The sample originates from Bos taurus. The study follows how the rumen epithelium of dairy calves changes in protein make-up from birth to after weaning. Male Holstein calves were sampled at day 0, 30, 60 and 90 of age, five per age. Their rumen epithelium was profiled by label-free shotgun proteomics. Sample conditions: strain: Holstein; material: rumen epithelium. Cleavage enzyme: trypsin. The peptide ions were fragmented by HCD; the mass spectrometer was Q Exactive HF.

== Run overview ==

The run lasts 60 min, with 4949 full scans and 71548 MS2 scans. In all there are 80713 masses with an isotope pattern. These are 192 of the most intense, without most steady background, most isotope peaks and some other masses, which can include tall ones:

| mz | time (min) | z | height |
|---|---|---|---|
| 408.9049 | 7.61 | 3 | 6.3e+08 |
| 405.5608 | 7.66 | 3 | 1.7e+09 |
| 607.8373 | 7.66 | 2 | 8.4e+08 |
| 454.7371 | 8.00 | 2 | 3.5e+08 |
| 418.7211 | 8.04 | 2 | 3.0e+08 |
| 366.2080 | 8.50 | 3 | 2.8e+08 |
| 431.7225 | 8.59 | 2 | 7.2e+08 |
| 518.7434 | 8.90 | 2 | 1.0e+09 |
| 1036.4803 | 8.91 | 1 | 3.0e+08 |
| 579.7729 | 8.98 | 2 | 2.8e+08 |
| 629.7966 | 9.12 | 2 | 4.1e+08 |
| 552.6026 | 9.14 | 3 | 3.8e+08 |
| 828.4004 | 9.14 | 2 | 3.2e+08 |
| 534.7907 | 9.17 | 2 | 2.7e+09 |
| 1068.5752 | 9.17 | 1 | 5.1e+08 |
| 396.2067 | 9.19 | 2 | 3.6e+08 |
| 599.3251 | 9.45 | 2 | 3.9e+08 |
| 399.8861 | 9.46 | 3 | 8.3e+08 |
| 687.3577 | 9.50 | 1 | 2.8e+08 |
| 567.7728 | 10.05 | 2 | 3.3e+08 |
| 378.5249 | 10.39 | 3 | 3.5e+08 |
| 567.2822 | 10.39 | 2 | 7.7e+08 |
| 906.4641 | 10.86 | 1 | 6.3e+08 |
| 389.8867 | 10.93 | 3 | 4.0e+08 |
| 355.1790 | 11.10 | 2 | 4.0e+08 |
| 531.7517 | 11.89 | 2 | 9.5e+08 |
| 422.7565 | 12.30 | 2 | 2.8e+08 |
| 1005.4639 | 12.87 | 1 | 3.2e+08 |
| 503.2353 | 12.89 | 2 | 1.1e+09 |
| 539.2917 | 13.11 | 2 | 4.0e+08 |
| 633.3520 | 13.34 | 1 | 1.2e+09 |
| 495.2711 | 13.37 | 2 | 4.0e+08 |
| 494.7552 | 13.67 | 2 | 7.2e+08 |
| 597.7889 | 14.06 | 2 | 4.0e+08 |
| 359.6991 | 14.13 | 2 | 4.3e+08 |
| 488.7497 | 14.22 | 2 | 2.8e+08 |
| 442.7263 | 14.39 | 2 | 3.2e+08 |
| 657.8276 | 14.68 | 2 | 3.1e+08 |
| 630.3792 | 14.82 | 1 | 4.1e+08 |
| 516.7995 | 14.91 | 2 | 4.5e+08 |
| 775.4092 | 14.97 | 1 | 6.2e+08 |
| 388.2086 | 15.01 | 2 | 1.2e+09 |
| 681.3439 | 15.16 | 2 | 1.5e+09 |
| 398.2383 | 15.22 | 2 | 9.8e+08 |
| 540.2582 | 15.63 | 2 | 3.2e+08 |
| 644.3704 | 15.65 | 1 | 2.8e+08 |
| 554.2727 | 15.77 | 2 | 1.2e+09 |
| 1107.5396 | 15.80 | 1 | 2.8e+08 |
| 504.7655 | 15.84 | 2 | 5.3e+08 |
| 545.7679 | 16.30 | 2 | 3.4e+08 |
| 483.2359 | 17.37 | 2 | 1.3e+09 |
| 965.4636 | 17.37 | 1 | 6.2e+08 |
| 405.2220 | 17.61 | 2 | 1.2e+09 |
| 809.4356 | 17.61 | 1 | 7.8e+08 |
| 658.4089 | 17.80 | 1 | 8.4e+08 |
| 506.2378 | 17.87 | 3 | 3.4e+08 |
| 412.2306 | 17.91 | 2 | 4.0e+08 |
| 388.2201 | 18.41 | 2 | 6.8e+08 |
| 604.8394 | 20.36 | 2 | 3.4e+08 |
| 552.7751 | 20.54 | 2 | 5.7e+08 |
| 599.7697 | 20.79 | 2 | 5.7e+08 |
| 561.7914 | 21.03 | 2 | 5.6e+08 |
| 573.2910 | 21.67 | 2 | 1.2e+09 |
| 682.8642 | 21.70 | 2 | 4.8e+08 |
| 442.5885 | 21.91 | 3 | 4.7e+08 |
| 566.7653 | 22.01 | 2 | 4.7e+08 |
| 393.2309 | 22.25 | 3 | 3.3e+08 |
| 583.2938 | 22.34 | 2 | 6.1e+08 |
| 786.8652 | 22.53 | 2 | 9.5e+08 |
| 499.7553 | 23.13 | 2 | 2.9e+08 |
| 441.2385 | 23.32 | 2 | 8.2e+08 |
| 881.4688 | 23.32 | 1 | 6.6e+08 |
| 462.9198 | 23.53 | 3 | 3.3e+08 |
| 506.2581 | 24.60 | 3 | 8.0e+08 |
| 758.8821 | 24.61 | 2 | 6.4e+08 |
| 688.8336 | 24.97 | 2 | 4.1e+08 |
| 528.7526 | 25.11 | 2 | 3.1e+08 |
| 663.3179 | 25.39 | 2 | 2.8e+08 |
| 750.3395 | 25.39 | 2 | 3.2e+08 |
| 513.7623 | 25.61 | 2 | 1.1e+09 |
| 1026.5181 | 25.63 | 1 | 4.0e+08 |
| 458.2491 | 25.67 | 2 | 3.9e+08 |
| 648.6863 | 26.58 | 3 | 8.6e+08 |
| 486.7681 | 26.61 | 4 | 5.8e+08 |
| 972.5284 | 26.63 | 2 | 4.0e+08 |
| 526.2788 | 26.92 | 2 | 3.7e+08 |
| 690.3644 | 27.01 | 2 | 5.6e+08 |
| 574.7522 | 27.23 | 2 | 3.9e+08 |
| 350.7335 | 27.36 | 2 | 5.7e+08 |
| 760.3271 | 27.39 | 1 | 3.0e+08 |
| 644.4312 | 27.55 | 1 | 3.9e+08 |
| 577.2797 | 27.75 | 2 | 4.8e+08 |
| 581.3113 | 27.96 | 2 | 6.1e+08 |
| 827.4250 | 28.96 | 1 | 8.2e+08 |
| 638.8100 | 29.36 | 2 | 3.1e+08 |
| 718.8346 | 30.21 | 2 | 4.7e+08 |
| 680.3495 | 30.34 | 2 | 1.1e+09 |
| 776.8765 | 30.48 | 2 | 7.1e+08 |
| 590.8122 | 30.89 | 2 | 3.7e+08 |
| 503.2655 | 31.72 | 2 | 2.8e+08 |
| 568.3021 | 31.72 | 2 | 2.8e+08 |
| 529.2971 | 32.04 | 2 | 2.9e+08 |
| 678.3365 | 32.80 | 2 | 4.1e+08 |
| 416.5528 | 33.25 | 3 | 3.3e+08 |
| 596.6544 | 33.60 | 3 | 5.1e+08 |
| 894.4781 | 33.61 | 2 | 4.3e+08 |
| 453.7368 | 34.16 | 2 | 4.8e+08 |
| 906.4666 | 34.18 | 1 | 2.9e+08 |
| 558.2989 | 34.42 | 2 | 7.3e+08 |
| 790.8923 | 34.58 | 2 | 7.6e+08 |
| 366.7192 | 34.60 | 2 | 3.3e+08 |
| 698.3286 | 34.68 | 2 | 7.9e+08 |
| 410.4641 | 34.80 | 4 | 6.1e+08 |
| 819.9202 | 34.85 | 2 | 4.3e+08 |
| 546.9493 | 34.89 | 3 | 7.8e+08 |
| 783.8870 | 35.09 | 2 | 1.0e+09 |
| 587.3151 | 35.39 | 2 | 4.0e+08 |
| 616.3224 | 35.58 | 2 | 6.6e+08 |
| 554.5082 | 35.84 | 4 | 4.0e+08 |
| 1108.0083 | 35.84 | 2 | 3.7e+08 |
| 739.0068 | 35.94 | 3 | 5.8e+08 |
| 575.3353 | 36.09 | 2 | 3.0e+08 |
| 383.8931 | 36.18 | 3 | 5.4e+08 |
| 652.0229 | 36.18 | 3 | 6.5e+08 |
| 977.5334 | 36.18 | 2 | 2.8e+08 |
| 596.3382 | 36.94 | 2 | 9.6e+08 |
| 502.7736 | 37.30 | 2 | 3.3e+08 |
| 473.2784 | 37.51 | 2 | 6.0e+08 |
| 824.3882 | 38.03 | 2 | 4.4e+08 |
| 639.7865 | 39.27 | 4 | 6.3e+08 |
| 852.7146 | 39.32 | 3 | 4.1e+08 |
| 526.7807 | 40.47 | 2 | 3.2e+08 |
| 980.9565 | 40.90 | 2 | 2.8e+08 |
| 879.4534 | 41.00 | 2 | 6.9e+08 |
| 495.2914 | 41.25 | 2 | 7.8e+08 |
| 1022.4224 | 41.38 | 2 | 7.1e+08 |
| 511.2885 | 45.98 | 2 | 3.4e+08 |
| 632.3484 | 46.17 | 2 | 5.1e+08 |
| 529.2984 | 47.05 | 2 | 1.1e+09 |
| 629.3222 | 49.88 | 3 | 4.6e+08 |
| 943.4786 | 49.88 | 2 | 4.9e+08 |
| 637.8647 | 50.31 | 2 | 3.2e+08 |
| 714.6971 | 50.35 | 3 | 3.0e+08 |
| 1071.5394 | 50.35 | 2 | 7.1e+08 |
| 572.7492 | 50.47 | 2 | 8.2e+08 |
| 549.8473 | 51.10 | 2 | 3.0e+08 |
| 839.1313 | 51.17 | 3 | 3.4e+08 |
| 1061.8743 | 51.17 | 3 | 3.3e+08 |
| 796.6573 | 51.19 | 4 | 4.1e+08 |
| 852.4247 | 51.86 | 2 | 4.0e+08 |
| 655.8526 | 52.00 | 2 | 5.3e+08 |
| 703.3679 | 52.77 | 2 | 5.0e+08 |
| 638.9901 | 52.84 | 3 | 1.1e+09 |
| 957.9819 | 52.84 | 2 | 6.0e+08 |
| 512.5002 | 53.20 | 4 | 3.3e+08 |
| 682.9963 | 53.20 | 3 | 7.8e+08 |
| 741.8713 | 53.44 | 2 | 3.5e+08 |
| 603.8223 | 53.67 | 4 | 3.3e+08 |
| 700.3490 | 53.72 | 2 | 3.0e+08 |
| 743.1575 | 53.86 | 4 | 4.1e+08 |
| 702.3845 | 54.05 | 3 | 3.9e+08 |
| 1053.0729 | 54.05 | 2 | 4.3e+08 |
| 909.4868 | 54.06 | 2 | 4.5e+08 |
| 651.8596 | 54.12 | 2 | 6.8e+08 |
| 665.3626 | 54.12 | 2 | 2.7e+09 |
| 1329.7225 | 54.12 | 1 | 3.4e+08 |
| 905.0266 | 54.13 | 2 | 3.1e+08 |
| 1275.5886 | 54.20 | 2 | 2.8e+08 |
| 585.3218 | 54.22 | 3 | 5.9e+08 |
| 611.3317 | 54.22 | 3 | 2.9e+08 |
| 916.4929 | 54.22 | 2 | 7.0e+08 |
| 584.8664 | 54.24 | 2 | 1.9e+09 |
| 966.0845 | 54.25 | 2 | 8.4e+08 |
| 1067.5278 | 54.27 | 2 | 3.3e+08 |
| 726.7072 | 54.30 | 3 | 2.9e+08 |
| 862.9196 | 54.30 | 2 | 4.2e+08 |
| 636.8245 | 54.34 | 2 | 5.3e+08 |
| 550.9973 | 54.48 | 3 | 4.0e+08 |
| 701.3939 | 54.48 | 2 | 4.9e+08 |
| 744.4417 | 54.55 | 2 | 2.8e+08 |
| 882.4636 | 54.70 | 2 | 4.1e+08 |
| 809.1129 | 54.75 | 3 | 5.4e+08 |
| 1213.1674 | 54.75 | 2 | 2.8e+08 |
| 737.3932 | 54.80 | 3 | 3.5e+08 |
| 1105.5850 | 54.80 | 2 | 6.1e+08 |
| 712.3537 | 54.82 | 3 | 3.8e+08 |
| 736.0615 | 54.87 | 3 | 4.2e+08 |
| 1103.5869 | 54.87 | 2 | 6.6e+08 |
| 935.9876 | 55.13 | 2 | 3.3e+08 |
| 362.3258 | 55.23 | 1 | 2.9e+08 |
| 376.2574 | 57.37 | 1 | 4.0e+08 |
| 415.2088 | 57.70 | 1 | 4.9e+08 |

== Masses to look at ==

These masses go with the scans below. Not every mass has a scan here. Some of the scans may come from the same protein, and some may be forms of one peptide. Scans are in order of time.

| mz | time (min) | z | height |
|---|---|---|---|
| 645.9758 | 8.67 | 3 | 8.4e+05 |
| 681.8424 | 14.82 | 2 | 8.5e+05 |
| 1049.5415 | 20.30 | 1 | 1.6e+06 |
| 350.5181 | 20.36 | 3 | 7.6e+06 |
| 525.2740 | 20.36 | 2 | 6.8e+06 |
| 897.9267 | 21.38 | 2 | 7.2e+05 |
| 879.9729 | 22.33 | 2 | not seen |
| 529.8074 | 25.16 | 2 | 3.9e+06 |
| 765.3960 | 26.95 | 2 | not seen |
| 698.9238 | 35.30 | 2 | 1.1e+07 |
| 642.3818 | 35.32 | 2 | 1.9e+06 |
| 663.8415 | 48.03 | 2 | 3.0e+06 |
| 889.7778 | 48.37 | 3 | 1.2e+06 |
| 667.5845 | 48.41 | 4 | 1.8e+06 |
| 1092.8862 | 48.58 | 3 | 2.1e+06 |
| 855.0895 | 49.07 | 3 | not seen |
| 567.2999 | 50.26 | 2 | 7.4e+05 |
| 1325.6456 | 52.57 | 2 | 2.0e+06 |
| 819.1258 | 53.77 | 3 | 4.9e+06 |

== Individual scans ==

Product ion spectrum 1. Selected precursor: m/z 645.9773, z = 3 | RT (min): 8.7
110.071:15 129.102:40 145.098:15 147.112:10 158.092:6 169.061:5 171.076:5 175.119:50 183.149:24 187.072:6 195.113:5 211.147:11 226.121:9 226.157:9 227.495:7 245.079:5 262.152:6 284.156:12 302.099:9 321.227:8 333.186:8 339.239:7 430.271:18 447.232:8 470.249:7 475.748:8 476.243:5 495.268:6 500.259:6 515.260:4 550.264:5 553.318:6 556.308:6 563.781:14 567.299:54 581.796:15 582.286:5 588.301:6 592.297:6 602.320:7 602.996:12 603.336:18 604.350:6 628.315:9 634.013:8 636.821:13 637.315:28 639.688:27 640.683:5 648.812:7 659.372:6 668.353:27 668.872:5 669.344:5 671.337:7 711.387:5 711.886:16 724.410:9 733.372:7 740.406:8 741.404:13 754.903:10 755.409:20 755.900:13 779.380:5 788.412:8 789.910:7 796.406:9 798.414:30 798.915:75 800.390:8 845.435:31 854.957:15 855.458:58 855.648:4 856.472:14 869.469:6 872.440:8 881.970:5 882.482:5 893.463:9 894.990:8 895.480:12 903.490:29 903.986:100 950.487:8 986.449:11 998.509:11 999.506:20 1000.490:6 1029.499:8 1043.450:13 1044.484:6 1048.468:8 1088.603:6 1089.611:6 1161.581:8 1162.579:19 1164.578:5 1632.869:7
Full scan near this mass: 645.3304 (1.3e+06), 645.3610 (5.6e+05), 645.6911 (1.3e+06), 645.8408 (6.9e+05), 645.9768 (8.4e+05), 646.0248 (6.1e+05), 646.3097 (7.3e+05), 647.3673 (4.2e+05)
Match: KVQAEDEADGPQTPHASR
Chance of being right: 99%
Protein: CAP-Gly domain containing linker protein 1 (CLIP1, A0A3Q1MMB2)
Assignments: [(110.071, "immonium H"), (158.092, "y1-NH3"), (175.119, "y1"), (211.147, "b2-NH3"), (262.152, "y2"), (284.156, "y5++"), (333.186, "y3"), (447.232, "y8++"), (470.249, "y4"), (475.748, "y9++"), (550.264, "y5-NH3"), (556.308, "b5"), (567.299, "y5"), (668.353, "y6"), (671.337, "b6"), (779.380, "y7-NH3"), (796.406, "y7"), (800.390, "b7"), (893.463, "y8"), (950.487, "y9"), (986.449, "b9"), (1043.450, "b10"), (1048.468, "y10-NH3")]

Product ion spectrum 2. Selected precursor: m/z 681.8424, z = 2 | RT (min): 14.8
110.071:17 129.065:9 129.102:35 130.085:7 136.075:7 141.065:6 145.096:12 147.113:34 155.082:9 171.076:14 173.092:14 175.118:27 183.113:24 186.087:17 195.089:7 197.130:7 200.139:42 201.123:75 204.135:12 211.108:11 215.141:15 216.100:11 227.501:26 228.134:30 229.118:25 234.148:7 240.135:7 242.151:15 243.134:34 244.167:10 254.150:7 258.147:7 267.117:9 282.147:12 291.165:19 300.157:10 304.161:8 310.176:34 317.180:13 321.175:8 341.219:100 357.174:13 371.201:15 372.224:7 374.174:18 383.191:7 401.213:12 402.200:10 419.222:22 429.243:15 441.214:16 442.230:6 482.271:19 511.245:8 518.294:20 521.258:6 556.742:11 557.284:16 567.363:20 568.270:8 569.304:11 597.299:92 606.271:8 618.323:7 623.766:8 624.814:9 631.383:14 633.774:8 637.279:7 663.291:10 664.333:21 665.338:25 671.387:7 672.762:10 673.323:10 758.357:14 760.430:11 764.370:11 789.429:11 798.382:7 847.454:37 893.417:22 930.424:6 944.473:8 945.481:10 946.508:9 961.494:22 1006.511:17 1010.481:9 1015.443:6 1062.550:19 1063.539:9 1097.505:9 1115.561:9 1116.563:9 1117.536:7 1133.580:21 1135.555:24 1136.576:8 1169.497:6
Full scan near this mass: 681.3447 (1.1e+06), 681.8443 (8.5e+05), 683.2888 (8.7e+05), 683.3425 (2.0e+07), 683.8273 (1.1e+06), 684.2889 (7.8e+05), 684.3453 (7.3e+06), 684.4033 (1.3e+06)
Match: NLEIEKDAESSK
Chance of being right: 99%
Protein: CAP-Gly domain containing linker protein 1 (CLIP1, A0A3Q1MMB2)
Assignments: [(129.102, "y1-H2O"), (130.085, "y1-NH3"), (147.113, "y1"), (200.139, "a2"), (211.108, "b2-NH3"), (228.134, "b2"), (234.148, "y2"), (321.175, "y3"), (357.174, "b3"), (374.174, "y7-NH3++"), (521.258, "y5"), (568.270, "y10++"), (624.814, "y11++"), (673.323, "precursor-NH3++"), (764.370, "y7"), (893.417, "y8"), (1006.511, "y9"), (1117.536, "y10-H2O"), (1135.555, "y10")]
Further peaks fit a co-eluting peptide: EVATNSELVQSGK (2+, m/z 681.35): y2 204.135, b2 229.118, y3 291.165, b3 300.157, y4 419.222, y5 518.294, y8 847.454, y9 961.494, y11 1133.580

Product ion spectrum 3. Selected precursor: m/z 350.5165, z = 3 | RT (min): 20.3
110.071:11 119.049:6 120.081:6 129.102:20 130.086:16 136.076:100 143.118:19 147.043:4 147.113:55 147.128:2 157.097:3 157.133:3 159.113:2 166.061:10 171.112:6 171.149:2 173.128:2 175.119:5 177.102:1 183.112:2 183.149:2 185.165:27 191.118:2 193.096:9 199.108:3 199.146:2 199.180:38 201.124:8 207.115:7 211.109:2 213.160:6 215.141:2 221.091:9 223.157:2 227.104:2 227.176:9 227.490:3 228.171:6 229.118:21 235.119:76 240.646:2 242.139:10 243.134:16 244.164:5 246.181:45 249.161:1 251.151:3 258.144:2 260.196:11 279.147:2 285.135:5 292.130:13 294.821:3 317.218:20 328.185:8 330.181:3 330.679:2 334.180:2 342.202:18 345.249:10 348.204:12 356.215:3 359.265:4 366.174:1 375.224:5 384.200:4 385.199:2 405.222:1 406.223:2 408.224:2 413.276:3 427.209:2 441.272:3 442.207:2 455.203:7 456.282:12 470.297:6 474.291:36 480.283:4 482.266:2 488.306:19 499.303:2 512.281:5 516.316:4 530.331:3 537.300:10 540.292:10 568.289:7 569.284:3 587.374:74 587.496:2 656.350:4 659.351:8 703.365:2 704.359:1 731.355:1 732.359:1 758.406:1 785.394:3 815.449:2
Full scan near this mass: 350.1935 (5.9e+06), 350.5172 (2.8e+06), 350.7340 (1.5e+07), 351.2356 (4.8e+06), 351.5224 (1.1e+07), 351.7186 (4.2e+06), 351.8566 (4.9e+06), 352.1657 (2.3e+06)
Match: YAGVFHVEK
Chance of being right: 99%
Protein: CD44 antigen (CD44, Q29423)
Assignments: [(110.071, "immonium H"), (120.081, "immonium F"), (129.102, "y1-H2O"), (130.086, "y1-NH3"), (136.076, "immonium Y"), (147.113, "y1"), (207.115, "a2"), (258.144, "y2-H2O"), (292.130, "b3"), (330.181, "y5++"), (375.224, "y3"), (384.200, "int(VFH)"), (408.224, "y7++"), (512.281, "y4"), (659.351, "y5"), (815.449, "y7")]

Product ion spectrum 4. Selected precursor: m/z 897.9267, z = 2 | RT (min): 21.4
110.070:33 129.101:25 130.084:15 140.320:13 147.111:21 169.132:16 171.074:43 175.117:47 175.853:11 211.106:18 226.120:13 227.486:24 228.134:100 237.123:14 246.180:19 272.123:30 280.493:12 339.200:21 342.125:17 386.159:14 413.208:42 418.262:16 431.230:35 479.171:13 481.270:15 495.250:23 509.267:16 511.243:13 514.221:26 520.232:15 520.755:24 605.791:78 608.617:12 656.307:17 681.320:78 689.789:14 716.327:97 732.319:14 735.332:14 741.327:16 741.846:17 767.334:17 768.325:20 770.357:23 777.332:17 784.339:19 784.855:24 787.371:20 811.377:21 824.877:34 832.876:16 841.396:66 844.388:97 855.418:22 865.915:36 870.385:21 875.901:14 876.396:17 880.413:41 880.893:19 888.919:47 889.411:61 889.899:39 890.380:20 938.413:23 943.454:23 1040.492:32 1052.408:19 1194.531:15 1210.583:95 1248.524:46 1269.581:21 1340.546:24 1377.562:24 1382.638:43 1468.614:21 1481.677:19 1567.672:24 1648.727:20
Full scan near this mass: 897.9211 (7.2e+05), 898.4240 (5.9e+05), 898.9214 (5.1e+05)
Match: VQVQDNEGC(cam)PVEATVK plus a sodium ion in place of a proton (+21.982 Da), site not determined
Chance of being right: 40%
Protein: Filamin A (FLNA, F1N169), if the peptide is right
Assignments: [(129.101, "y1-H2O"), (130.084, "y1-NH3"), (147.111, "y1"), (211.106, "b2-NH3"), (228.134, "b2"), (246.180, "y2"), (418.262, "y4"), (784.339, "y14++"), (888.919, "precursor-H2O++"), (889.411, "precursor-NH3++"), (943.454, "y9-NH3"), (1052.408, "b9"), (1248.524, "b11"), (1340.546, "y12"), (1377.562, "b12"), (1468.614, "y13"), (1567.672, "y14"), (1648.727, "b15")]

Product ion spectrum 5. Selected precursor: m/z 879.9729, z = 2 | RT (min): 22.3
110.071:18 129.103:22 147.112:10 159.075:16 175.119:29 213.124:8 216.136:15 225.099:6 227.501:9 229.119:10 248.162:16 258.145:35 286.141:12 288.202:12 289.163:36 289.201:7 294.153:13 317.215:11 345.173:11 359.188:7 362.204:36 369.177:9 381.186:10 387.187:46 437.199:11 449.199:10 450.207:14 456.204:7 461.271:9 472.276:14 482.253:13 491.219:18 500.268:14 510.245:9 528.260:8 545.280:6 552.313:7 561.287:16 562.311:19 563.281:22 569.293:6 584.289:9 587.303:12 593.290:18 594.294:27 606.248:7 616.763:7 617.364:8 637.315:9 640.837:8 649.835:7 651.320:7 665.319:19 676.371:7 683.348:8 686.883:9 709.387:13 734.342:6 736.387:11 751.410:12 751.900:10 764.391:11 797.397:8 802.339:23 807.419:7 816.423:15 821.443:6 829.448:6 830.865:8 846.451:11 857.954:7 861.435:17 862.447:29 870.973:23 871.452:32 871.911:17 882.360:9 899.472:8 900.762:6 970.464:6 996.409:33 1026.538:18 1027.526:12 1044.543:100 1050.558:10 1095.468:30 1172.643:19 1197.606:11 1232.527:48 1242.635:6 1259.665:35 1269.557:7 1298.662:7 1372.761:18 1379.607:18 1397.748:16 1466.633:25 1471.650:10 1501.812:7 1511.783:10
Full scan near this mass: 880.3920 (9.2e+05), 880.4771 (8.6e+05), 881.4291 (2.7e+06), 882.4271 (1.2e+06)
Match: TGVELSKPTHFTVNTK
Chance of being right: 99%
Protein: Filamin A (FLNA, F1N169)
Assignments: [(110.071, "immonium H"), (129.103, "y1-H2O"), (147.112, "y1"), (159.075, "b2"), (216.136, "int(SK)"), (229.119, "int(VE)"), (248.162, "y2"), (258.145, "b3"), (286.141, "int(GVE)"), (345.173, "y3-NH3"), (362.204, "y3"), (369.177, "b4-H2O"), (387.187, "b4"), (461.271, "y4"), (472.276, "a5"), (482.253, "b5-H2O"), (500.268, "b5"), (562.311, "y5"), (569.293, "b6-H2O"), (587.303, "b6"), (640.837, "b12-H2O++"), (649.835, "b12++"), (683.348, "int(PTHFTV)"), (686.883, "y12++"), (709.387, "y6"), (751.410, "y13++"), (829.448, "y15++"), (846.451, "y7"), (870.973, "precursor-H2O++"), (871.452, "precursor-NH3++"), (1026.538, "y9-H2O"), (1027.526, "y9-NH3"), (1044.543, "y9"), (1050.558, "b10"), (1172.643, "y10"), (1197.606, "b11"), (1242.635, "y11-NH3"), (1259.665, "y11"), (1298.662, "b12"), (1372.761, "y12"), (1397.748, "b13"), (1501.812, "y13"), (1511.783, "b14")]

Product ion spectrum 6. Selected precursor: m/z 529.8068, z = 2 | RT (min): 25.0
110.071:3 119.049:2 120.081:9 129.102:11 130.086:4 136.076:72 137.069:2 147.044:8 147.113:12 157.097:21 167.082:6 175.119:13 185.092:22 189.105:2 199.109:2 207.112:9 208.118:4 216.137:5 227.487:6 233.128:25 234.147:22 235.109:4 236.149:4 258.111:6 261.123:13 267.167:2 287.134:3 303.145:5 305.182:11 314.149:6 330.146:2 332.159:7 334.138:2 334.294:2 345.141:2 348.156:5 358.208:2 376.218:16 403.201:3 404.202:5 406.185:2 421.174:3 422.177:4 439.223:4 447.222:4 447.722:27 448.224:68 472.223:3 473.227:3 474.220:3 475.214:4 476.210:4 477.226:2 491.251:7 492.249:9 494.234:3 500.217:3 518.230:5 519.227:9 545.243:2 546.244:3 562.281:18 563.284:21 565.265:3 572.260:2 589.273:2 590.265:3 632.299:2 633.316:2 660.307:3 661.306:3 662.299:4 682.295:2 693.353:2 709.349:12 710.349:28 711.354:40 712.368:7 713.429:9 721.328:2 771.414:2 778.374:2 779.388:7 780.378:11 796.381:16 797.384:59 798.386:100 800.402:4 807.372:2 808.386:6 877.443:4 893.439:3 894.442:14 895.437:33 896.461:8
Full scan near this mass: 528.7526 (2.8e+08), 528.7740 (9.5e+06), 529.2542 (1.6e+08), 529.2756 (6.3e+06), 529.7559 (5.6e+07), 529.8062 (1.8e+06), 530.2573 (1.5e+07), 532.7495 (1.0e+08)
Match: unassigned
Seems to contain ions of: YPSFADAASK (2+, m/z 528.75): y1 147.113, b2 261.123, y3 305.182, b3 348.156, y4 376.218, y6 562.281, y7 709.349, y8 796.381, y9 893.439

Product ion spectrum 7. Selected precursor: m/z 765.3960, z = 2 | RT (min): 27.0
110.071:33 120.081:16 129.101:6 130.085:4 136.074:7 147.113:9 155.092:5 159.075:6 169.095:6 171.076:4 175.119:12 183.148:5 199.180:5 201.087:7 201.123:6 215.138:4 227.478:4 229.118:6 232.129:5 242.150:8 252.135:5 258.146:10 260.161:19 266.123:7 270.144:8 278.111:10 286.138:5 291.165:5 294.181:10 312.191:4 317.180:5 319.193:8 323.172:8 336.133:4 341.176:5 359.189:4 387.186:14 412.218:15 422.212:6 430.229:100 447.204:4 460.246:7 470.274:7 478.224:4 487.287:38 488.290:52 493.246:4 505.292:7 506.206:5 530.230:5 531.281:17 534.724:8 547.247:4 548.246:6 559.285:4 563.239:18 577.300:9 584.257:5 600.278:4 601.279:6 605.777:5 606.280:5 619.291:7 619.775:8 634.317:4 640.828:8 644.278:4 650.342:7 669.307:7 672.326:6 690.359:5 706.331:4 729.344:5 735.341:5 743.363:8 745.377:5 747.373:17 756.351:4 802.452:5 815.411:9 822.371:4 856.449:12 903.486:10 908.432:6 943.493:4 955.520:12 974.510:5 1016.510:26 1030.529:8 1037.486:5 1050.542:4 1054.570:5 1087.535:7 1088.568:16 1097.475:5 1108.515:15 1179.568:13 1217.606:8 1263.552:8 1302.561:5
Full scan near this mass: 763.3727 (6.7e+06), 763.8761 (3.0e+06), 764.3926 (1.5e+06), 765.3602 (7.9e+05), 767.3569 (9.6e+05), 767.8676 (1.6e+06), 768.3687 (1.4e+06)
Compared with scan 5, this peptide measures about 229.15 Da lighter. Recurring here: scan 5's b2, b3, b4 and b10. Shifted by that mass: scan 5's y10 to 943.493 (y8 here), y11 to 1030.529 (y9 here).
Match: TGVELSKPTHFTVN
Chance of being right: 60%
Protein: Filamin A (FLNA, F1N169), if the peptide is right
Assignments: [(110.071, "immonium H"), (120.081, "immonium F"), (159.075, "b2"), (232.129, "y2"), (258.146, "b3"), (359.189, "a4"), (387.186, "b4"), (600.278, "y5-NH3"), (640.828, "b12-H2O++"), (690.359, "b13-H2O++"), (815.411, "y7"), (943.493, "y8"), (1030.529, "y9"), (1050.542, "b10")]

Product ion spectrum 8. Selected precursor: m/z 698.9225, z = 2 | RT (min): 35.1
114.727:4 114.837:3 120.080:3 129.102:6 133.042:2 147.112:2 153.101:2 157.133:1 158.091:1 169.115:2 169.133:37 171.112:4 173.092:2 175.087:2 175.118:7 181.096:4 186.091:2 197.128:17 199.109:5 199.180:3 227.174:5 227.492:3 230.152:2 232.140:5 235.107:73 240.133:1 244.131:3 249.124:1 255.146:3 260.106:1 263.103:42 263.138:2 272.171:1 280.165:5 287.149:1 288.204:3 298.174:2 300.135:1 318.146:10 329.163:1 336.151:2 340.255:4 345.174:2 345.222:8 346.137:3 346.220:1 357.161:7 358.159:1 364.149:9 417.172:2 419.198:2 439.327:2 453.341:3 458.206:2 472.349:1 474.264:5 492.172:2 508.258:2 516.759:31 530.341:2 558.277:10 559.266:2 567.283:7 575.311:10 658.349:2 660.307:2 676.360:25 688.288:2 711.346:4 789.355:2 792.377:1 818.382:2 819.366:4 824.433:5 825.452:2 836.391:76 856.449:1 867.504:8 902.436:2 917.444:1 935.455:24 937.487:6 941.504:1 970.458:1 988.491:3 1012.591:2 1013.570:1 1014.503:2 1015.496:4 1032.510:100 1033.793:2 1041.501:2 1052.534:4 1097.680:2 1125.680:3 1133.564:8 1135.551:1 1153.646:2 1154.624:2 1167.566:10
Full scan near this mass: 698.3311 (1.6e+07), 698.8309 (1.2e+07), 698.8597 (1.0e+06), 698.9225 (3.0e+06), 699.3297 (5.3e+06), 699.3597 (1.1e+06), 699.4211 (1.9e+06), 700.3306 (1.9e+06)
Match: ILFRPVASQLPR
Chance of being right: 90%
Protein: Prohibitin 1 (PHB1, Q3T165)
Assignments: [(120.080, "immonium F"), (158.091, "y1-NH3"), (175.118, "y1"), (199.180, "a2"), (227.174, "b2"), (255.146, "y2-NH3"), (272.171, "y2"), (530.341, "b4"), (867.504, "y8"), (1012.591, "b9"), (1097.680, "a10"), (1125.680, "b10"), (1153.646, "y10-NH3")]
Further peaks fit a co-eluting peptide: DFTPVC(cam)TTELGR (2+, m/z 698.33): y2 232.140, b2 263.103, y3 345.222, b3 364.149, y4 474.264, y5 575.311, y6 676.360, y7 836.391, y8 935.455, y9 1032.510, y10 1133.564

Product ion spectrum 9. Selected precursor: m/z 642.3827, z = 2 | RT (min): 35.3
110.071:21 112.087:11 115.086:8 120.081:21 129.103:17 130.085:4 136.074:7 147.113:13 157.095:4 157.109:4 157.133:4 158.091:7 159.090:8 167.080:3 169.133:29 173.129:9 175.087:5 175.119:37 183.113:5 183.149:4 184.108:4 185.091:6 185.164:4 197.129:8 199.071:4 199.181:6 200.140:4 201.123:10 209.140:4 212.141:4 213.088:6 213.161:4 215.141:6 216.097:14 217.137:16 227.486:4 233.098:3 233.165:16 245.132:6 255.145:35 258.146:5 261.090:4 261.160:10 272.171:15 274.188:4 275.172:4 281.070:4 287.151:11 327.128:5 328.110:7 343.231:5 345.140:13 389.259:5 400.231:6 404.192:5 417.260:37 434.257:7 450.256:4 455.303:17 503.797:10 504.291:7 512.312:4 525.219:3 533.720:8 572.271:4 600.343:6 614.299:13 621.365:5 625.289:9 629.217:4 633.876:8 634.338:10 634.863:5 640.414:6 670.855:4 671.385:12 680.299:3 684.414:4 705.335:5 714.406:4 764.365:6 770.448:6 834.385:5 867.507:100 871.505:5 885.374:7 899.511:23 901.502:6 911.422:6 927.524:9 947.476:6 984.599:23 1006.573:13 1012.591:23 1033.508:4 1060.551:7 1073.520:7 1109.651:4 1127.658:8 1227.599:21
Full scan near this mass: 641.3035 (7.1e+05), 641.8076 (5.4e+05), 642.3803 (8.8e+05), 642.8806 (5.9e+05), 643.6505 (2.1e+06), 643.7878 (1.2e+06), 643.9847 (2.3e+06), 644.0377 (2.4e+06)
Compared with scan 8, the neutral mass is about 113.08 Da lighter. The two peak together, so the shorter may have broken off the longer in the ion source. Shared peaks include that scan's y1, y2 and y8. Moved by the same mass: scan 8's b4 to 417.260 (b3 here), b9 to 899.511 (b8 here), b10 to 1012.591 (b9 here).
Match: LFRPVASQLPR
Chance of being right: 99%
Protein: Prohibitin 1 (PHB1, Q3T165)
Assignments: [(112.087, "immonium R-NH3"), (120.081, "immonium F"), (157.109, "y1-H2O"), (158.091, "y1-NH3"), (169.133, "int(PV-CO)"), (175.119, "y1"), (197.129, "int(PV)"), (216.097, "int(SQ)"), (233.165, "a2"), (255.145, "y2-NH3"), (258.146, "int(VAS)"), (261.160, "b2"), (272.171, "y2"), (389.259, "a3"), (400.231, "b3-NH3"), (417.260, "b3"), (434.257, "y8++"), (450.256, "b8++"), (503.797, "y9-NH3++"), (512.312, "y9++"), (600.343, "y5"), (633.876, "precursor-NH3++"), (671.385, "y6"), (684.414, "b6"), (770.448, "y7"), (867.507, "y8"), (899.511, "b8"), (984.599, "a9"), (1006.573, "y9-NH3"), (1012.591, "b9"), (1109.651, "b10")]

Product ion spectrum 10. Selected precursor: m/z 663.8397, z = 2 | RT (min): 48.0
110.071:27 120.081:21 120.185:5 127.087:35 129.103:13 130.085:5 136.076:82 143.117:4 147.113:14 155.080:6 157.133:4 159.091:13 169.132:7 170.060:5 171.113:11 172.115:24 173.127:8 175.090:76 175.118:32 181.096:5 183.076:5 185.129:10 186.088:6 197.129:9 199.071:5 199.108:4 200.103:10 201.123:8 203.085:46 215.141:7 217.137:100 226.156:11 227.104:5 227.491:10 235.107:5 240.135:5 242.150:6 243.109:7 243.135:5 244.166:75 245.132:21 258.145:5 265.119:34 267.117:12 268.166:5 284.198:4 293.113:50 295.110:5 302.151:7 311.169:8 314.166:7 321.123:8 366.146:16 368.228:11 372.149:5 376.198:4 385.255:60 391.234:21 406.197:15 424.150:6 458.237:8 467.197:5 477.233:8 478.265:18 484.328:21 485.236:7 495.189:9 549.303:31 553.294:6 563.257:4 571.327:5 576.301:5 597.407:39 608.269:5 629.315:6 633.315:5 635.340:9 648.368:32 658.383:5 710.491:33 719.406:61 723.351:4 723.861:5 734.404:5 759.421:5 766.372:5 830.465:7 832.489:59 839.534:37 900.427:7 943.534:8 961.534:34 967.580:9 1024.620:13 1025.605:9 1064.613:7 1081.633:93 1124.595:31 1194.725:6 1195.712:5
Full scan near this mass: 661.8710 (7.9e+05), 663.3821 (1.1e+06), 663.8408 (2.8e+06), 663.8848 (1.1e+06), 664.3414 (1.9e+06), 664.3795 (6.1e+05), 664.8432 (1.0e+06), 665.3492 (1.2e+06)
Match: AMYELAVASFPK
Chance of being right: 99%
Protein: Cytochrome c oxidase subunit 7A2, mitochondrial (COX7A2, P13184)
Assignments: [(120.081, "immonium F"), (129.103, "y1-H2O"), (130.085, "y1-NH3"), (136.076, "immonium Y"), (147.113, "y1"), (175.090, "a2"), (203.085, "b2"), (226.156, "y2-H2O"), (240.135, "int(VAS-H2O)"), (242.150, "int(AVA)"), (244.166, "y2"), (258.145, "int(VAS)"), (284.198, "int(LAV)"), (366.146, "b3"), (391.234, "y3"), (406.197, "int(YEL)"), (424.150, "int(MYE)"), (467.197, "a4"), (477.233, "int(YELA)"), (478.265, "y4"), (495.189, "b4"), (549.303, "y5"), (608.269, "b5"), (648.368, "y6"), (719.406, "y7"), (832.489, "y8"), (961.534, "y9"), (1124.595, "y10")]

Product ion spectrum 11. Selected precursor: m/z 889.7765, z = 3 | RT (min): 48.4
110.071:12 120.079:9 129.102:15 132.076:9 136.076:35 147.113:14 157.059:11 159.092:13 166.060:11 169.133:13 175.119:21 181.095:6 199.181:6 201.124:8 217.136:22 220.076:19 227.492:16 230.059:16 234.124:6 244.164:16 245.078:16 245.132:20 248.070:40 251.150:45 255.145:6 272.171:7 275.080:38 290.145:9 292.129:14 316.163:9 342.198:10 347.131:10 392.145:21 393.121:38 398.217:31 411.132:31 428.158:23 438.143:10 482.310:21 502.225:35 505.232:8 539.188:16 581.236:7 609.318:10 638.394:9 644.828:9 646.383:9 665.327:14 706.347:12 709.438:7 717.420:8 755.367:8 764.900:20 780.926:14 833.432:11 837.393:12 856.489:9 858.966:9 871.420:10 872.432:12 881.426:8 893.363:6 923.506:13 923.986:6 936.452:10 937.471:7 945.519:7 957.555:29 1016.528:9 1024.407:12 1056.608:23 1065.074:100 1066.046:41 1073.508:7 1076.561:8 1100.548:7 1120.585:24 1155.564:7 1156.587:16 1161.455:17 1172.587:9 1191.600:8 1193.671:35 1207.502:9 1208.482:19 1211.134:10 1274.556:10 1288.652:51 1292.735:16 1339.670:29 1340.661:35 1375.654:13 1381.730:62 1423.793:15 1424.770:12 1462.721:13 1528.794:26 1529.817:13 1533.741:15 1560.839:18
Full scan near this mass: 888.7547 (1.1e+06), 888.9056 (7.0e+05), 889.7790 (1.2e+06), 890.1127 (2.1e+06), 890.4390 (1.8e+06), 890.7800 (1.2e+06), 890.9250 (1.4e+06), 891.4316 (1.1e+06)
Match: C(cam)SYQPSVEGVHMVHVTFAGVPIPR
Chance of being right: 99%
Protein: Filamin A (FLNA, F1N169)
Assignments: [(110.071, "immonium H"), (120.079, "immonium F"), (136.076, "immonium Y"), (175.119, "y1"), (220.076, "a2"), (230.059, "b2-H2O"), (248.070, "b2"), (255.145, "y2-NH3"), (272.171, "y2"), (393.121, "b3-H2O"), (411.132, "b3"), (482.310, "y4"), (505.232, "int(HMVH)"), (539.188, "b4"), (638.394, "y6"), (709.438, "y7"), (780.926, "y14++"), (856.489, "y8"), (858.966, "y16++"), (923.506, "y17++"), (957.555, "y9"), (1016.528, "y19++"), (1056.608, "y10"), (1065.074, "y20++"), (1120.585, "y21-NH3++"), (1193.671, "y11"), (1292.735, "y12"), (1423.793, "y13"), (1560.839, "y14")]
Further peaks fit a co-eluting peptide: IMASSPDMDLATVSALR (2+, m/z 889.45): b2 245.132, y6 646.383, y7 717.420, y11 1191.600, y12 1288.652, y14 1462.721

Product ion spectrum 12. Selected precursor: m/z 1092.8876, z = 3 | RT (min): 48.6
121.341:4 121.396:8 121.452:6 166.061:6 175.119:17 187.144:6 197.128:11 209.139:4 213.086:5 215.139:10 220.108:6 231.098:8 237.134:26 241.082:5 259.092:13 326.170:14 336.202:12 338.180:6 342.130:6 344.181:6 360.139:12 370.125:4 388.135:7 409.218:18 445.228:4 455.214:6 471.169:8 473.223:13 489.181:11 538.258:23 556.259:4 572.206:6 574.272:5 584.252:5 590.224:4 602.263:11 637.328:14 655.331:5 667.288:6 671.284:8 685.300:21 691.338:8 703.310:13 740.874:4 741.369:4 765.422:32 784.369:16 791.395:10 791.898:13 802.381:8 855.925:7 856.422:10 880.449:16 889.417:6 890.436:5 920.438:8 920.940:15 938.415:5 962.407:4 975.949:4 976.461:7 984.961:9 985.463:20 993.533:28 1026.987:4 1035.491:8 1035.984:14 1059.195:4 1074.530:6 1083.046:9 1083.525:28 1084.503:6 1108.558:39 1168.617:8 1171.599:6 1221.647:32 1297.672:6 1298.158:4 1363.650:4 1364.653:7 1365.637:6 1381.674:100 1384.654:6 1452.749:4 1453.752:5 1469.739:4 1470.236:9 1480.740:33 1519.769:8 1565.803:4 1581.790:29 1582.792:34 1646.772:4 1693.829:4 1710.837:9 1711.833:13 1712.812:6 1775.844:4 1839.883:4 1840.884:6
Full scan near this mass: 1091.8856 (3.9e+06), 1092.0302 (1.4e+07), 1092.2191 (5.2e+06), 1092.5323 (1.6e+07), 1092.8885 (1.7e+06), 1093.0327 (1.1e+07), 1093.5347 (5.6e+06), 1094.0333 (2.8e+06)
Match: SSEHQKVLQPDNLSEFESVVTERPQFSR selected as M+3
Chance of being right: 65%
Protein: Nesprin-2 (SYNE2, F1MF78), if the peptide is right
Assignments: [(175.119, "y1"), (409.218, "y3"), (791.395, "y13++"), (791.898, "y13++ M+1"), (855.925, "y14++"), (856.422, "y14++ M+1"), (890.436, "y15-H2O++"), (920.438, "b16++"), (920.940, "b16++ M+1"), (975.949, "b17-H2O++"), (976.461, "b17-NH3++"), (984.961, "b17++"), (985.463, "b17++ M+1"), (1363.650, "b12"), (1364.653, "b12 M+1"), (1581.790, "y13"), (1582.792, "y13 M+1"), (1693.829, "y14-NH3"), (1710.837, "y14"), (1711.833, "y14 M+1"), (1839.883, "b16"), (1840.884, "b16 M+1")]

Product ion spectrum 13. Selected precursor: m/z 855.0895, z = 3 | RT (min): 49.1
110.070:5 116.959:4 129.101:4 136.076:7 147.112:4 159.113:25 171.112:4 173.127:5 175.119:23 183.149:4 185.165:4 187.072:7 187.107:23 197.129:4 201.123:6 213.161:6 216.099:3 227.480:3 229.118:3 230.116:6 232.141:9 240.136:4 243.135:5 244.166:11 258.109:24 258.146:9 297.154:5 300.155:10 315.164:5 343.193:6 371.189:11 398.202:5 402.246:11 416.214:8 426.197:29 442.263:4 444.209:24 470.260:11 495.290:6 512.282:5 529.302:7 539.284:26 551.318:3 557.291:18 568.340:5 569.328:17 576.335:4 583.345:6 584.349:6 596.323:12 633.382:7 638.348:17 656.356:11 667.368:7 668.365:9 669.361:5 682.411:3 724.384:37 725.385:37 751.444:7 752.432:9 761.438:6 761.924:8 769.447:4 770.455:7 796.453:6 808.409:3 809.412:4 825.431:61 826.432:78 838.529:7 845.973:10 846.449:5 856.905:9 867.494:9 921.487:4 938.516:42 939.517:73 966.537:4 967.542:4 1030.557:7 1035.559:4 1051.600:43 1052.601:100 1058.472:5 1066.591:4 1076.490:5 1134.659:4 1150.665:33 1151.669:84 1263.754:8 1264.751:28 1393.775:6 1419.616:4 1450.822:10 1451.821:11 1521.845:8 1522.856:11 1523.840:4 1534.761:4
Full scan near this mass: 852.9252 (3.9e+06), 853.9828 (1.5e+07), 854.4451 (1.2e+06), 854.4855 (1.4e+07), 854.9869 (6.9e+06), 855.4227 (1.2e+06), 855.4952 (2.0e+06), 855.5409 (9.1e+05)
Match: VEKEETSGESVEDIYANIPDLPK selected as M+1
Chance of being right: 90%
Protein: Palmdelphin (PALMD, Q3MHH7)
Assignments: [(129.101, "y1-H2O"), (136.076, "immonium Y"), (147.112, "y1"), (201.123, "a2"), (229.118, "b2"), (244.166, "y2"), (551.318, "y5-H2O"), (569.328, "y5"), (682.411, "y6"), (796.453, "y7"), (867.494, "y8"), (1030.557, "y9"), (1058.472, "b10-H2O"), (1419.616, "b13")]

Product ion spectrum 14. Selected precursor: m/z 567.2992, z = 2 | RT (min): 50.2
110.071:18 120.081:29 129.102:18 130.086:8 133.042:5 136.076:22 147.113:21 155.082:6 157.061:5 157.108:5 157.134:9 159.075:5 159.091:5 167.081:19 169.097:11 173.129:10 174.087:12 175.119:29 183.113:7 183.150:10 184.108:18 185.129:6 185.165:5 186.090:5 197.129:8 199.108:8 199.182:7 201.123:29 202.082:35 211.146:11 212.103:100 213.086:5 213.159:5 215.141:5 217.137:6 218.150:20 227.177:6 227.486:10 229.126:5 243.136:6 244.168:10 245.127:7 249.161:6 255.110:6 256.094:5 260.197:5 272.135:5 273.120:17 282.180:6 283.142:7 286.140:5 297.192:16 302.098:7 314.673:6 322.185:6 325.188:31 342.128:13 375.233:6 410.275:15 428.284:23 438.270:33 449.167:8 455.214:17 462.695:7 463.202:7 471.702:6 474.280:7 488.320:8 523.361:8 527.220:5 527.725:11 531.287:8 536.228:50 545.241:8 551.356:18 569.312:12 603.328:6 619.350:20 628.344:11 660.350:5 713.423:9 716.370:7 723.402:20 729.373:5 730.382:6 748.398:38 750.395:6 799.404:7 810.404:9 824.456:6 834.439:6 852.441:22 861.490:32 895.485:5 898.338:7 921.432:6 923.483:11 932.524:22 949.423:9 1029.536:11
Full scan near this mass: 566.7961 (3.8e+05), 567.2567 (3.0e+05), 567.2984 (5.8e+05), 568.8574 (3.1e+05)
Match: NSALEMILSR
Chance of being right: 99%
Protein: Nesprin-2 (SYNE2, F1MF78)
Assignments: [(157.108, "y1-H2O"), (174.087, "a2"), (175.119, "y1"), (202.082, "b2"), (245.127, "a3"), (255.110, "b3-H2O"), (256.094, "b3-NH3"), (273.120, "b3"), (375.233, "y3"), (488.320, "y4"), (619.350, "y5"), (730.382, "y6-H2O"), (748.398, "y6"), (861.490, "y7"), (932.524, "y8")]

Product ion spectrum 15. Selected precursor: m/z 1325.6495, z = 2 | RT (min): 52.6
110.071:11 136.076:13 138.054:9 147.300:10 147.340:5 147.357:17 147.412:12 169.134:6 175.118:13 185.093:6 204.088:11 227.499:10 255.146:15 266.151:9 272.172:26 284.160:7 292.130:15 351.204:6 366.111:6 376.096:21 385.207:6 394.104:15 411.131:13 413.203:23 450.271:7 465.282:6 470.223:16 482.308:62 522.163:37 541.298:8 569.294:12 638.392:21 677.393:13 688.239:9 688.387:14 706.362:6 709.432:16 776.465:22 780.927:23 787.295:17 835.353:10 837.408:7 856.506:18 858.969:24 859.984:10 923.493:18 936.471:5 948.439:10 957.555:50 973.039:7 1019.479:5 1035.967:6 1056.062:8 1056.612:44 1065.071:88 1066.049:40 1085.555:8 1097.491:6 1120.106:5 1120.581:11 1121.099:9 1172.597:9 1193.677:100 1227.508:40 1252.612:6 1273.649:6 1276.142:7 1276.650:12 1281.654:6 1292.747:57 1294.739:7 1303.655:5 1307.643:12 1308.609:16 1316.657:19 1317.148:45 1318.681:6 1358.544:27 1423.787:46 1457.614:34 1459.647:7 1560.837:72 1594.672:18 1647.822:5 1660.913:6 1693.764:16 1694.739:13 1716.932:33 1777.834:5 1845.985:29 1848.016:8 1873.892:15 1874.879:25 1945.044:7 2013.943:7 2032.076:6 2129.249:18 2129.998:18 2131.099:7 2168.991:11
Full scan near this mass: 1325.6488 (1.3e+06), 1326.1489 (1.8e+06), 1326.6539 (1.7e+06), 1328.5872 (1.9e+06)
Relative to scan 11, the neutral mass is about 17.02 Da lighter. The peaks in common include that scan's y11, y12, y13, y14, y14++, y16++, y17++ and y20++. Shifted by that mass: that scan's b3 to 394.104, b4 to 522.163.
Match: C(pyrocam)SYQPSVEGVHMVHVTFAGVPIPR
Chance of being right: 70%
Protein: Filamin A (FLNA, F1N169), if the peptide is right
Assignments: [(110.071, "immonium H"), (136.076, "immonium Y"), (175.118, "y1"), (185.093, "int(PS)"), (255.146, "y2-NH3"), (266.151, "int(PSV-H2O)"), (272.172, "y2"), (284.160, "int(PSV)"), (292.130, "int(YQ)"), (366.111, "a3"), (376.096, "b3-H2O"), (385.207, "int(VEGV)"), (394.104, "b3"), (413.203, "int(PSVE)"), (465.282, "y4-NH3"), (470.223, "int(PSVEG)"), (482.308, "y4"), (522.163, "b4"), (569.294, "int(PSVEGV)"), (638.392, "y6"), (688.239, "b6-H2O"), (709.432, "y7"), (780.927, "y14++"), (787.295, "b7-H2O"), (856.506, "y8"), (858.969, "y16++"), (923.493, "y17++"), (957.555, "y9"), (973.039, "y18++"), (1056.062, "y20-H2O++"), (1056.612, "y10"), (1065.071, "y20++"), (1120.106, "y21-H2O++"), (1120.581, "y21-NH3++"), (1193.677, "y11"), (1227.508, "b11"), (1292.747, "y12"), (1316.657, "precursor-H2O++"), (1317.148, "precursor-NH3++"), (1358.544, "b12"), (1423.787, "y13"), (1457.614, "b13"), (1560.837, "y14"), (1594.672, "b14"), (1693.764, "b15"), (1716.932, "y16"), (1845.985, "y17"), (1945.044, "y18"), (2032.076, "y19"), (2168.991, "b20")]

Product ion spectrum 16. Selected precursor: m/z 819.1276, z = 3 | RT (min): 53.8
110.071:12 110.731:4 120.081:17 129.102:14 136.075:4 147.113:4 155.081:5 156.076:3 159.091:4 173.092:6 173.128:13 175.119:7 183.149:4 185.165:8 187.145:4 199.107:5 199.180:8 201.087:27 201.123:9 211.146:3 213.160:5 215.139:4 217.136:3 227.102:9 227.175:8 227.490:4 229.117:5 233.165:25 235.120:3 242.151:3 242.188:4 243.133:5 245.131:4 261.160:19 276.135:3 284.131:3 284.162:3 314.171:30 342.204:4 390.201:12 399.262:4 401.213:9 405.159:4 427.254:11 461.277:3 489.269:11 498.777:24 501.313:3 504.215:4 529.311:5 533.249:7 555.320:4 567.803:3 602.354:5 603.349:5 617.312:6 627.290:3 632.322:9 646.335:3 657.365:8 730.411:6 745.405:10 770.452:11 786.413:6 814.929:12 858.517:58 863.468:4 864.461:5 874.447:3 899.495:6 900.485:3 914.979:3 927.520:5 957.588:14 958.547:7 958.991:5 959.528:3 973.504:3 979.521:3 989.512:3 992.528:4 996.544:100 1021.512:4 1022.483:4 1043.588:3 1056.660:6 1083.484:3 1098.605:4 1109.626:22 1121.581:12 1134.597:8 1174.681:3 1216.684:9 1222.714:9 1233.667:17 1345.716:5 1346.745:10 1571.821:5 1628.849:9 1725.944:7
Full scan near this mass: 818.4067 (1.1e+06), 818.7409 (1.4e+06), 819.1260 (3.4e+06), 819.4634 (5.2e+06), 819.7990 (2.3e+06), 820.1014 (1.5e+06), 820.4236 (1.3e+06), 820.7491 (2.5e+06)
Match: FLEVIKPFC(cam)VILPEIQKPER
Chance of being right: 99%
Protein: Protein transport protein Sec61 subunit alpha isoform 1 (SEC61A1, Q5EA68)
Assignments: [(120.081, "immonium F"), (175.119, "y1"), (183.149, "int(LP-CO)"), (185.165, "int(VI-CO)"), (199.107, "int(PE-CO)"), (199.180, "int(IL-CO)"), (201.123, "int(EV-CO)"), (211.146, "int(LP)"), (213.160, "int(VI)"), (215.139, "int(LE-CO)"), (227.102, "int(PE)"), (227.175, "int(IL)"), (229.117, "int(EV)"), (233.165, "a2"), (242.151, "int(IQ)"), (242.188, "int(IK)"), (243.133, "int(LE)"), (261.160, "b2"), (342.204, "int(LEV)"), (390.201, "b3"), (401.213, "y3"), (405.159, "int(PFC(cam))"), (461.277, "a4"), (489.269, "b4"), (498.777, "y8++"), (529.311, "y4"), (533.249, "int(KPFC(cam))"), (555.320, "y9++"), (567.803, "b9++"), (602.354, "b5"), (603.349, "y10-NH3++"), (617.312, "int(PFC(cam)VI)"), (657.365, "y5"), (770.452, "y6"), (863.468, "y14++"), (899.495, "y7"), (927.520, "y15++"), (979.521, "y8-NH3"), (996.544, "y8"), (1109.626, "y9"), (1134.597, "b9"), (1222.714, "y10"), (1233.667, "b10"), (1346.745, "b11"), (1725.944, "y14")]

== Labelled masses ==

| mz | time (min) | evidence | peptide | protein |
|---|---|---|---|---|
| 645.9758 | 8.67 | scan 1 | KVQAEDEADGPQTPHASR | CLIP1 |
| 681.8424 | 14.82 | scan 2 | NLEIEKDAESSK | CLIP1 |
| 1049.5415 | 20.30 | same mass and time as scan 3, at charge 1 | YAGVFHVEK | CD44 |
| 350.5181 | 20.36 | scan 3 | YAGVFHVEK | CD44 |
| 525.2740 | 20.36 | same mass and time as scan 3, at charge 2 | YAGVFHVEK | CD44 |
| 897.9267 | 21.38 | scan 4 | VQVQDNEGC(cam)PVEATVK and a sodium ion in place of a proton (+21.982 Da), position not fixed by the fragments (only a guess) | FLNA, if the peptide is right |
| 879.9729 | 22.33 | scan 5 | TGVELSKPTHFTVNTK | FLNA |
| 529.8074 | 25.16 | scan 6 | no label | - |
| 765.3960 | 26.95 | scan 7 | TGVELSKPTHFTVN (uncertain) | FLNA, if the peptide is right |
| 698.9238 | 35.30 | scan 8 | ILFRPVASQLPR | PHB1 |
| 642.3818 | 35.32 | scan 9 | LFRPVASQLPR | PHB1 |
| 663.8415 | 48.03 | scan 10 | AMYELAVASFPK | COX7A2 |
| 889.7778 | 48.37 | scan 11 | C(cam)SYQPSVEGVHMVHVTFAGVPIPR | FLNA |
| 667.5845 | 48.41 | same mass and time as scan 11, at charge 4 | C(cam)SYQPSVEGVHMVHVTFAGVPIPR | FLNA |
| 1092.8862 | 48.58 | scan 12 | SSEHQKVLQPDNLSEFESVVTERPQFSR selected as M+3 (uncertain) | SYNE2, if the peptide is right |
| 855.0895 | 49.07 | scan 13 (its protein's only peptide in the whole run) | VEKEETSGESVEDIYANIPDLPK selected as M+1 | PALMD (rests on one peptide) |
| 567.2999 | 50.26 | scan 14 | NSALEMILSR | SYNE2 |
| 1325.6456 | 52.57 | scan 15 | C(pyrocam)SYQPSVEGVHMVHVTFAGVPIPR (uncertain) | FLNA, if the peptide is right |
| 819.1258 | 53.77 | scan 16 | FLEVIKPFC(cam)VILPEIQKPER | SEC61A1 |

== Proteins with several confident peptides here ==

- Scans 1 and 2: 2 peptides of CAP-Gly domain containing linker protein 1 (CLIP1, A0A3Q1MMB2). These scans cover residues 127-144 and 795-806 of its 2215 residues.
- Scans 5 and 11: 2 peptides of Filamin A (FLNA, F1N169). These scans cover residues 444-467 and 885-900 of its 2647 residues. Scans 4, 7 and 15 may belong here too.
- Scans 8 and 9: 2 peptides of Prohibitin 1 (PHB1, Q3T165). These scans cover residues 94-105 of its 272 residues.